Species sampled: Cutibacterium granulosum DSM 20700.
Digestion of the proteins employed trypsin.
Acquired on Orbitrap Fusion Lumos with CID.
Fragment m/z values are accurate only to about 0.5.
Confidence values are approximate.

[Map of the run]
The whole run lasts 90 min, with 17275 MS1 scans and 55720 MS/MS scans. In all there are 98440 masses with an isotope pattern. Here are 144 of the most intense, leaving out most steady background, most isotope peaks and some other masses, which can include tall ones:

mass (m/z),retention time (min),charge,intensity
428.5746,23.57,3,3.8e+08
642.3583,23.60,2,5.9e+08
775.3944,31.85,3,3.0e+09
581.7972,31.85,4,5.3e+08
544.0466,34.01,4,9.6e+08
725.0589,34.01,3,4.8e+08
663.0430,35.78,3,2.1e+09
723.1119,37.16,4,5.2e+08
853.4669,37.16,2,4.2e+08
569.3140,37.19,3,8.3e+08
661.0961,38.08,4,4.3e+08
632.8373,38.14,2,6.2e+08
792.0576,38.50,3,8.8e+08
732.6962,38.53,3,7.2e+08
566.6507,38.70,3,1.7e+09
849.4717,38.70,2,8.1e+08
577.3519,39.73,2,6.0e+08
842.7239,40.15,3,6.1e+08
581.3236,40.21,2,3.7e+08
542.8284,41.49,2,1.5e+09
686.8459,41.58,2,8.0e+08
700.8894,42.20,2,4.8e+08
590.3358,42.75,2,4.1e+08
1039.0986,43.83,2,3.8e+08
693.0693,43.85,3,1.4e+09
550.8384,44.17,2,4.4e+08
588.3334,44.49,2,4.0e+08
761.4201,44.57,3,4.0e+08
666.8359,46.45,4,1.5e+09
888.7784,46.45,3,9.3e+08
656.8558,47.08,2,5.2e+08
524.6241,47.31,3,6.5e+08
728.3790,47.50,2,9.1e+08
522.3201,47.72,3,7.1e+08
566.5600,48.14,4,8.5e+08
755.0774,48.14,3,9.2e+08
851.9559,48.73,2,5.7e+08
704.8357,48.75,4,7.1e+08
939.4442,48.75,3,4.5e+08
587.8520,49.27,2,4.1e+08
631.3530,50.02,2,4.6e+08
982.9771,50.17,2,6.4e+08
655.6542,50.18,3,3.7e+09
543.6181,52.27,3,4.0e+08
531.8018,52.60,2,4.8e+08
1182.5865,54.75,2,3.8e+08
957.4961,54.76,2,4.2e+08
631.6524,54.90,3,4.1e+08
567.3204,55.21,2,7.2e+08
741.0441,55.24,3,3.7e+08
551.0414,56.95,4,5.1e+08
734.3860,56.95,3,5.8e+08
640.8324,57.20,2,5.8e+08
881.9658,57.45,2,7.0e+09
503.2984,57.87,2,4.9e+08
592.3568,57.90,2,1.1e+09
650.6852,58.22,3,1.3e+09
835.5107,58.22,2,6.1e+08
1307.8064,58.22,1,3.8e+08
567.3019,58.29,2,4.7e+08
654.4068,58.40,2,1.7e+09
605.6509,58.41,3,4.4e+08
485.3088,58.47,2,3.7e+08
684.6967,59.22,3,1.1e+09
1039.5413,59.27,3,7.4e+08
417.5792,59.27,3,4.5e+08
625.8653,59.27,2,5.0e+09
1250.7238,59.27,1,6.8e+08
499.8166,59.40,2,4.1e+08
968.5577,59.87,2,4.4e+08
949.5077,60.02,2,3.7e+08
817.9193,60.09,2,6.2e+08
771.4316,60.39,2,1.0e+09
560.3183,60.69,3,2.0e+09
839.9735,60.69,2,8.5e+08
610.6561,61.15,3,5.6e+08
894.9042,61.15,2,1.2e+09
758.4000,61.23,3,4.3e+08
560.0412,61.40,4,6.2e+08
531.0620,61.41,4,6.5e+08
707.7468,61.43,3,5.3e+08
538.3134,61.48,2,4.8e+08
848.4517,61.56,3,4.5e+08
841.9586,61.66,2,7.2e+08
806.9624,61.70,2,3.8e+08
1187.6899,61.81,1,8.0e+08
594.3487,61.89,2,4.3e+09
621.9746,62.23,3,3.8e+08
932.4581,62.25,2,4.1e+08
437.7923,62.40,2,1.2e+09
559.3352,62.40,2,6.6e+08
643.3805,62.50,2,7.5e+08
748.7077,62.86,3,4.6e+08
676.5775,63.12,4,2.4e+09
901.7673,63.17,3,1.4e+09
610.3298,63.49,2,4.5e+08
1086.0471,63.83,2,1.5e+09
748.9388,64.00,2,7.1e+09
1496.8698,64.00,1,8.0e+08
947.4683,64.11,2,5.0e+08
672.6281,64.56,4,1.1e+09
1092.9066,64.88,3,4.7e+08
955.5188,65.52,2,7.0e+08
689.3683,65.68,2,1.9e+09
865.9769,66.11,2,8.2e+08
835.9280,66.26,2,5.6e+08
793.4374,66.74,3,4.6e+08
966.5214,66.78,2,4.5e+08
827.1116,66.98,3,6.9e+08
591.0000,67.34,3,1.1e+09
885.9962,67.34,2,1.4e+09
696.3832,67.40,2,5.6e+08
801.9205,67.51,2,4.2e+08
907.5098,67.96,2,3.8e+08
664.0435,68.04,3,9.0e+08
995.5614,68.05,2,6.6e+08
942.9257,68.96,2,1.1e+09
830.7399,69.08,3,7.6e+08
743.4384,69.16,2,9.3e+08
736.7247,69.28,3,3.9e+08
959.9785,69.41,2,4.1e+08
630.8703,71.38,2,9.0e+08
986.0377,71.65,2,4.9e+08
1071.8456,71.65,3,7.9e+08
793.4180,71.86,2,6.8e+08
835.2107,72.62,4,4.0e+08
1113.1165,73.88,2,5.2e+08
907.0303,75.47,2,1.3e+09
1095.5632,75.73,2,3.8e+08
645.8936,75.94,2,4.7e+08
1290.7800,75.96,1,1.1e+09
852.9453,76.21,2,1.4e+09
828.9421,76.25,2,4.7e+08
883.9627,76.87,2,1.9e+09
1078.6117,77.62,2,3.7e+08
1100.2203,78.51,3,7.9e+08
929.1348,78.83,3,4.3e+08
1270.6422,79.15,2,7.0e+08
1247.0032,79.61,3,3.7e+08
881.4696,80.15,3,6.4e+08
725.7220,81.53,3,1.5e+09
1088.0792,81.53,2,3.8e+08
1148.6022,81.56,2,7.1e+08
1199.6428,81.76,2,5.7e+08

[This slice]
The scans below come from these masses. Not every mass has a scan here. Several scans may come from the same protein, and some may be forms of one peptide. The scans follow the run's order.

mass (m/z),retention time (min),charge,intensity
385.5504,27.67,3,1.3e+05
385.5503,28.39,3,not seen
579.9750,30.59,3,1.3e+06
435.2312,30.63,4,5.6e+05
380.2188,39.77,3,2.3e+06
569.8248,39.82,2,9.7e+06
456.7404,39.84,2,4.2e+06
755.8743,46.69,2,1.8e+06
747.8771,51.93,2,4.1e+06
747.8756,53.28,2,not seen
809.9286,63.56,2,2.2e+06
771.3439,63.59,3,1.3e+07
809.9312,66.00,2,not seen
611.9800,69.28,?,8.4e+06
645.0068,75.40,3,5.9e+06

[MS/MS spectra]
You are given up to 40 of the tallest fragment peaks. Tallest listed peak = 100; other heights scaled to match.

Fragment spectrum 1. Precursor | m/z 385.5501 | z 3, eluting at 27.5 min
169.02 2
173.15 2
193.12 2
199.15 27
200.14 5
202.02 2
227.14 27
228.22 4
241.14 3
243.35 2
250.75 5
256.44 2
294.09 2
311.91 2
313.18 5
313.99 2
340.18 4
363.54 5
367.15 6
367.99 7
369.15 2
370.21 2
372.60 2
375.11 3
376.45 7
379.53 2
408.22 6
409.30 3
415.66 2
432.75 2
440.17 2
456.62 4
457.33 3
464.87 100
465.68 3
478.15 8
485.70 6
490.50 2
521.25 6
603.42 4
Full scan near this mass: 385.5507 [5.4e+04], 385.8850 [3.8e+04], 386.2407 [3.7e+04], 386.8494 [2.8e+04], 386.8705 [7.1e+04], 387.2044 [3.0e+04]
Proposed sequence: IILAEVM[Oxidation]GHR
Confidence: near certain
Protein: ATP-dependent 6-phosphofructokinase (pfkA, U1FCF5)
Peak identities: 408.22 y7 2+, 464.87 y8 2+, 521.25 y9 2+, 227.14 b2, 340.18 b3, 199.15 a2

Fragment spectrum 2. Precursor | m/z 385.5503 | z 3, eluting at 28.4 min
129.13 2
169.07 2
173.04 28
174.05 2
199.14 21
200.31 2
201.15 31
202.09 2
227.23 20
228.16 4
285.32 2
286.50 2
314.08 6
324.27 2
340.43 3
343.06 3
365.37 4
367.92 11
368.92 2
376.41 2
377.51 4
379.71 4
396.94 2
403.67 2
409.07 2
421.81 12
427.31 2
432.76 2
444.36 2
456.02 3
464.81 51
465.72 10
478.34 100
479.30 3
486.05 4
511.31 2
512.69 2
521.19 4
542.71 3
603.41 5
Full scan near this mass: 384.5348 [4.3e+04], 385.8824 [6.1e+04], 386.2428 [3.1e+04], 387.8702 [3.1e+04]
The same precursor as scan 1. The peaks in common include that scan's b2, b3 and y8 2+.
Proposed sequence: IILAEVM[Oxidation]GHR
Confidence: very likely
Protein: ATP-dependent 6-phosphofructokinase (pfkA, U1FCF5)
Peak identities: 464.81 y8 2+, 227.23 b2, 340.43 b3, 199.14 a2

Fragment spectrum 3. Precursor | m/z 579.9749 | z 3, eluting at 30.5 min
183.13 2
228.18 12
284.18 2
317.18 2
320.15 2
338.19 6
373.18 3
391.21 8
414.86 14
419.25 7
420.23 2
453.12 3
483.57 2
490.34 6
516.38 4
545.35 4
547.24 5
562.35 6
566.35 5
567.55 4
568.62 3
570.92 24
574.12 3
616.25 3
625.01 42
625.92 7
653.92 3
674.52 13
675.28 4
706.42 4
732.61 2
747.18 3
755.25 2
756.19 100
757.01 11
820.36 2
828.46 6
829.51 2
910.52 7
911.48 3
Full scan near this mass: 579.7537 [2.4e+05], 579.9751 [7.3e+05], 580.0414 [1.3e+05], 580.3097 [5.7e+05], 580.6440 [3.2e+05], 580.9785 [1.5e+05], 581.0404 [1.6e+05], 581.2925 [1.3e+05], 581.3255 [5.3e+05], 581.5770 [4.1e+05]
Proposed sequence: VKYVPADHPWVEAAR
Confidence: near certain
Protein: ATP-dependent 6-phosphofructokinase (pfkA, U1FCF5)
Peak identities: 317.18 y3, 545.35 y5, 828.46 y7, 414.86 y7 2+, 625.01 y11 2+, 674.52 y12 2+, 756.19 y13 2+, 228.18 b2, 391.21 b3, 490.34 b4, 910.52 b8, 373.18 b3-H2O, 829.51 y7 isotope, 911.48 b8 isotope

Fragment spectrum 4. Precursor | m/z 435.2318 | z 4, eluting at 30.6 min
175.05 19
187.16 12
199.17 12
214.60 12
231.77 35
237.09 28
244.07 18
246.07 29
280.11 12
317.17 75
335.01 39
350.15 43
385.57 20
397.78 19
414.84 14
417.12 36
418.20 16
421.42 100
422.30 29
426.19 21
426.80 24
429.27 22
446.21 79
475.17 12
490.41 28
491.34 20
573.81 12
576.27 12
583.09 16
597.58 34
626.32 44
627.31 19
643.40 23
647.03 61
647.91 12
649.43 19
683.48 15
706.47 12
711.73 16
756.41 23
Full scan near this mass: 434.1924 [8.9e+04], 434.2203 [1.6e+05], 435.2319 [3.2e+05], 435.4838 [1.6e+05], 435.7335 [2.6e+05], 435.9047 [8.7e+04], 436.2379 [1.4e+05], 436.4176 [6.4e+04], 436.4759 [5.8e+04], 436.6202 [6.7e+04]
Same neutral mass as scan 3, at another charge and at about the same time. The peaks in common include that scan's b4, y3 and y7 2+.
Proposed sequence: VKYVPADHPWVEAAR
Confidence: near certain
Protein: ATP-dependent 6-phosphofructokinase (pfkA, U1FCF5)
Peak identities: 175.05 y1, 246.07 y2, 317.17 y3, 446.21 y4, 414.84 y7 2+, 576.27 y10 2+, 417.12 y11 3+, 490.41 b4, 597.58 b10 2+, 647.03 b11 2+

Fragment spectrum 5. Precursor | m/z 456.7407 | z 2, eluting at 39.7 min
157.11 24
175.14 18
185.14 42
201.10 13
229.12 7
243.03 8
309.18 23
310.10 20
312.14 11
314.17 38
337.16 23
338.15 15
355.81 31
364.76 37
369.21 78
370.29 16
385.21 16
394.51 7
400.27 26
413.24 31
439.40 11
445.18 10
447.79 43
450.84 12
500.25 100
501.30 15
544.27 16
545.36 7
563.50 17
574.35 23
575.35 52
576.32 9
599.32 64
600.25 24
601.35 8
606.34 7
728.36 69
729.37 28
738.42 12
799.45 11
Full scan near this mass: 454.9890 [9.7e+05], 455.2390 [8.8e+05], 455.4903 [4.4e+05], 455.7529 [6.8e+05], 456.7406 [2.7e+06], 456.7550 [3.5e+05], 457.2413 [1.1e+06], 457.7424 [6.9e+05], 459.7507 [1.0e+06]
Proposed sequence: LAEVMGHR
Confidence: near certain
Protein: ATP-dependent 6-phosphofructokinase (pfkA, U1FCF5)
Peak identities: 175.14 y1, 312.14 y2, 369.21 y3, 500.25 y4, 599.32 y5, 728.36 y6, 364.76 y6 2+, 799.45 y7, 400.27 y7 2+, 185.14 b2, 314.17 b3, 413.24 b4, 544.27 b5, 601.35 b6, 738.42 b7, 385.21 a4, 157.11 a2 or y1-H2O, 447.79 precursor-H2O 2+, 370.29 y3 isotope, 501.30 y4 isotope, 545.36 b5 isotope, 600.25 y5 isotope, 729.37 y6 isotope

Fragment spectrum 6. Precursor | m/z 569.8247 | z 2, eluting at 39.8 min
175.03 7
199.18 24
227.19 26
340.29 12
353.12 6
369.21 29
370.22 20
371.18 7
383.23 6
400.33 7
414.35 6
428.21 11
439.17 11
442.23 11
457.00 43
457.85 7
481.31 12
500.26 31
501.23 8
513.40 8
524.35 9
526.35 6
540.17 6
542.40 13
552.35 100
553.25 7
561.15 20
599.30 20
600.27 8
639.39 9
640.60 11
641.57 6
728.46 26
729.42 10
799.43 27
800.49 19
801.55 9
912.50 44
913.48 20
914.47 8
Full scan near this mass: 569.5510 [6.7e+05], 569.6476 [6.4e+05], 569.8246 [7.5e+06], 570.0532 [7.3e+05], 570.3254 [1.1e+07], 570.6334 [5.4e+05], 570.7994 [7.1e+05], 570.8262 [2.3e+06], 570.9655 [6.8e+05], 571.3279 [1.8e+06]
Against scan 1, the neutral mass is about 15.99 Da lighter. The peaks in common include that scan's b2 and b3. Moved by the same mass, divided by the ion's charge: scan 1's y7 2+ to 400.33, y8 2+ to 457.00, y9 2+ to 513.40.
Proposed sequence: IILAEVMGHR
Confidence: near certain
Protein: ATP-dependent 6-phosphofructokinase (pfkA, U1FCF5)
Peak identities: 175.03 y1, 369.21 y3, 500.26 y4, 599.30 y5, 728.46 y6, 799.43 y7, 400.33 y7 2+, 912.50 y8, 457.00 y8 2+, 513.40 y9 2+, 227.19 b2, 340.29 b3, 639.39 b6, 199.18 a2, 383.23 a4, 561.15 precursor-H2O 2+, 501.23 y4 isotope, 600.27 y5 isotope, 729.42 y6 isotope, 913.48 y8 isotope

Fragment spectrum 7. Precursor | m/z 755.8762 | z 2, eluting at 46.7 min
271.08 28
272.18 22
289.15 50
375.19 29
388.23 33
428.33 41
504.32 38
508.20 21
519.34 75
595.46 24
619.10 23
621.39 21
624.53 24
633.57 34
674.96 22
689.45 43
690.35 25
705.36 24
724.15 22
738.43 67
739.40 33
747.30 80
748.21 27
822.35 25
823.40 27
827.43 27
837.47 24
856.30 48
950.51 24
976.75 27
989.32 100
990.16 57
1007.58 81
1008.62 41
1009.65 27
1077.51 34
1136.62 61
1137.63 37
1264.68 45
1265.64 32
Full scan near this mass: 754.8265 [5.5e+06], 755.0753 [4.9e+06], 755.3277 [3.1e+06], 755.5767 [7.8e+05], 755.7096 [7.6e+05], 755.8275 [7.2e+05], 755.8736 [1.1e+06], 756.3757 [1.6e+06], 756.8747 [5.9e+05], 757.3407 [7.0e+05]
Proposed sequence: M[Oxidation]VQEGNFGIMVAAK
Confidence: near certain
Protein: ATP-dependent 6-phosphofructokinase (pfkA, U1FCF5)
Peak identities: 289.15 y3, 388.23 y4, 519.34 y5, 689.45 y7, 950.51 y9, 1007.58 y10, 1136.62 y11, 1264.68 y12, 375.19 b3, 822.35 b7, 504.32 b4 or y10 2+, 747.30 precursor-H2O 2+, 690.35 y7 isotope, 1008.62 y10 isotope, 1137.63 y11 isotope, 1265.64 y12 isotope

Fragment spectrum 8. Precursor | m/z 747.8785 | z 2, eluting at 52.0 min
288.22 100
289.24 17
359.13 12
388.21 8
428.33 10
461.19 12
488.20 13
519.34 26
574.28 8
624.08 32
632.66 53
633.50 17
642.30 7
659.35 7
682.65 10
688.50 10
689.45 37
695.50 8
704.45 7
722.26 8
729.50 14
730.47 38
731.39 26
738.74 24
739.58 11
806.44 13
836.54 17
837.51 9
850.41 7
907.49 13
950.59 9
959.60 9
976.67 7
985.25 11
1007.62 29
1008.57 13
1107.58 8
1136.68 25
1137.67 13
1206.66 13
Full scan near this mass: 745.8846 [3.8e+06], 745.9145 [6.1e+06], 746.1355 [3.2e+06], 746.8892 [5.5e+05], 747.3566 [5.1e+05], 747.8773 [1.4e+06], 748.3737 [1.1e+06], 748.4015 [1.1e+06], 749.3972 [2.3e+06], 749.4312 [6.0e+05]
Compared with scan 7, this peptide measures about 16.00 Da lighter. Recurring here: that scan's y3, y4, y5, y7, y9, y10 and y11. Shifted by that mass: scan 7's b3 to 359.13, b7 to 806.44.
Proposed sequence: MVQEGNFGIMVAAK
Confidence: near certain
Protein: ATP-dependent 6-phosphofructokinase (pfkA, U1FCF5)
Peak identities: 289.24 y3, 388.21 y4, 519.34 y5, 689.45 y7, 836.54 y8, 950.59 y9, 1007.62 y10, 1136.68 y11, 682.65 y13 2+, 359.13 b3, 488.20 b4, 659.35 b6, 806.44 b7, 976.67 b9, 1107.58 b10, 1206.66 b11, 624.08 y12-H2O 2+, 642.30 b6-NH3, 632.66 y12 2+ or y6, 738.74 precursor-H2O 2+, 837.51 y8 isotope, 1008.57 y10 isotope, 1137.67 y11 isotope

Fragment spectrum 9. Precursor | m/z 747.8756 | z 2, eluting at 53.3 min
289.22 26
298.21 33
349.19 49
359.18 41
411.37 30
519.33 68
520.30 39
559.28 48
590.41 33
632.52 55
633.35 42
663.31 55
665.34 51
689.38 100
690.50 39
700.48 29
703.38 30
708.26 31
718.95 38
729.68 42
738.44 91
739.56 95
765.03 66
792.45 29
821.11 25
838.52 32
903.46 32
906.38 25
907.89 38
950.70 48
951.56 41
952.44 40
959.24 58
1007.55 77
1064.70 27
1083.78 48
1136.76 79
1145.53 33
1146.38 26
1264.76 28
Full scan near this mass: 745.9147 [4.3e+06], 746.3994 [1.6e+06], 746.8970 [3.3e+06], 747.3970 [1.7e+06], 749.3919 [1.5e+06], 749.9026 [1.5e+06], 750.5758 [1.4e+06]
Same precursor as scan 8. The peaks in common include that scan's b3, y3, y5, y7, y9, y10 and y11.
Proposed sequence: MVQEGNFGIMVAAK
Confidence: near certain
Protein: ATP-dependent 6-phosphofructokinase (pfkA, U1FCF5)
Peak identities: 289.22 y3, 519.33 y5, 632.52 y6, 689.38 y7, 950.70 y9, 1007.55 y10, 1136.76 y11, 1264.76 y12, 359.18 b3, 690.50 y7 isotope

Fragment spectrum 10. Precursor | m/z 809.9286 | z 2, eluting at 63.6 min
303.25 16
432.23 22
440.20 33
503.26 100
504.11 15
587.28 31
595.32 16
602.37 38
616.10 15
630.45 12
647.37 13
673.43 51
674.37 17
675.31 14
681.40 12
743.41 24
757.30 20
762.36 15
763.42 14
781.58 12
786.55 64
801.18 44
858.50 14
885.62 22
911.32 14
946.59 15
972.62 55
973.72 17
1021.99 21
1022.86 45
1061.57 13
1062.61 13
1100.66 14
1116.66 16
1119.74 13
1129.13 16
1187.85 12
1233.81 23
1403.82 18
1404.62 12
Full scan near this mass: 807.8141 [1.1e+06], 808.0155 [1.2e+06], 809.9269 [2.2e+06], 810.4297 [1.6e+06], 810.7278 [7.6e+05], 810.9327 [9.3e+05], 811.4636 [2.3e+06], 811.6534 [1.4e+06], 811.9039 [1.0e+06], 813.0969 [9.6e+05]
Proposed sequence: SQGLNFSVIAVAEGAR
Confidence: near certain
Protein: ATP-dependent 6-phosphofructokinase (pfkA, U1FCF5)
Peak identities: 303.25 y3, 432.23 y4, 503.26 y5, 602.37 y6, 673.43 y7, 786.55 y8, 885.62 y9, 972.62 y10, 1119.74 y11, 1233.81 y12, 1403.82 y14, 647.37 b6, 946.59 b9, 1116.66 b11, 1187.85 b12, 630.45 b6-NH3, 801.18 precursor-H2O 2+, 504.11 y5 isotope, 674.37 y7 isotope, 973.72 y10 isotope

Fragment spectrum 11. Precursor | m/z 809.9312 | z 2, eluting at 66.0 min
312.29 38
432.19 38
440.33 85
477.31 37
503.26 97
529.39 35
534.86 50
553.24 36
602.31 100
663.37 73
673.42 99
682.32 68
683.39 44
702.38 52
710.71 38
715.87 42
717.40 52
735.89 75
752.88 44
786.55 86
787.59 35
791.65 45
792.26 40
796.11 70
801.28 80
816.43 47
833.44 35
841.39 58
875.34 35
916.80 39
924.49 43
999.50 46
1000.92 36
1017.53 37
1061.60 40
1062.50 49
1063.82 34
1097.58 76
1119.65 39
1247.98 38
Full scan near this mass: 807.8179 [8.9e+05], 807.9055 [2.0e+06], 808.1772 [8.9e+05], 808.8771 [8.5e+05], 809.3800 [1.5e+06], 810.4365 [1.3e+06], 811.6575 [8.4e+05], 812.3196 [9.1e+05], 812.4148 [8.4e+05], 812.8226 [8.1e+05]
The same precursor as scan 10, but 2 min later. The peaks in common include that scan's y4, y5, y6, y7, y8 and y11.
Proposed sequence: SQGLNFSVIAVAEGAR
Confidence: very likely
Protein: ATP-dependent 6-phosphofructokinase (pfkA, U1FCF5)
Peak identities: 432.19 y4, 503.26 y5, 602.31 y6, 673.42 y7, 786.55 y8, 1119.65 y11, 702.38 y14 2+, 833.44 b8, 1017.53 b10, 801.28 precursor-H2O 2+, 787.59 y8 isotope

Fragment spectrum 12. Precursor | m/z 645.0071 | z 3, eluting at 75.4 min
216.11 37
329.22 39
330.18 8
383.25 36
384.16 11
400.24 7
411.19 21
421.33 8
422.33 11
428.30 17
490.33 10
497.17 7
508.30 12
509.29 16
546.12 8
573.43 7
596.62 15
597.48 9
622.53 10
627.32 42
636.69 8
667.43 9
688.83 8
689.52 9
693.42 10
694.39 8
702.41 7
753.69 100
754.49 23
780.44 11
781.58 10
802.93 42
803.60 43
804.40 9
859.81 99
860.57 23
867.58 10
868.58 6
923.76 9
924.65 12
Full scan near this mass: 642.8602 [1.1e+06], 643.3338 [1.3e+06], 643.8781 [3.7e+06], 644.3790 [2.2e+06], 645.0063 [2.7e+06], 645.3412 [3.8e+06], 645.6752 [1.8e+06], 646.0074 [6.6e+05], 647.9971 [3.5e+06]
Proposed sequence: TNLVEAIEYLSTLSSHR
Confidence: very likely
Protein: DNA replication and repair protein RecF (recF, U1GKS9)
Peak identities: 688.83 y12 2+, 753.69 y13 2+, 802.93 y14 2+, 859.81 y15 2+, 573.43 y15 3+, 216.11 b2, 329.22 b3, 428.30 b4, 411.19 b4-NH3, 508.30 b9-H2O 2+, 400.24 a4

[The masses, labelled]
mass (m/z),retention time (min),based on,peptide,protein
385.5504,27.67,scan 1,IILAEVM[Oxidation]GHR,pfkA
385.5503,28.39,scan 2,IILAEVM[Oxidation]GHR,pfkA
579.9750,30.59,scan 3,VKYVPADHPWVEAAR,pfkA
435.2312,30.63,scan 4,VKYVPADHPWVEAAR,pfkA
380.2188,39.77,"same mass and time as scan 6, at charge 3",IILAEVMGHR,pfkA
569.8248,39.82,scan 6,IILAEVMGHR,pfkA
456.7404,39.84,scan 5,LAEVMGHR,pfkA
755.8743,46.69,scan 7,M[Oxidation]VQEGNFGIMVAAK,pfkA
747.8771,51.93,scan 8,MVQEGNFGIMVAAK,pfkA
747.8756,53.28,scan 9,MVQEGNFGIMVAAK,pfkA
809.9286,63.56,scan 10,SQGLNFSVIAVAEGAR,pfkA
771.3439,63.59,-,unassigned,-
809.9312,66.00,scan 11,SQGLNFSVIAVAEGAR,pfkA
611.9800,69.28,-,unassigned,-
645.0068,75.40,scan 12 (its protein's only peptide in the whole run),TNLVEAIEYLSTLSSHR,recF (rests on one peptide)

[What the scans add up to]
- Scans 1, 2, 3, 4, 5, 6, 7, 8, 9, 10 and 11: 5 peptides of ATP-dependent 6-phosphofructokinase (pfkA, U1FCF5). These scans cover residues 173-182, 220-235, 323-336 and 352-366 of its 374 residues.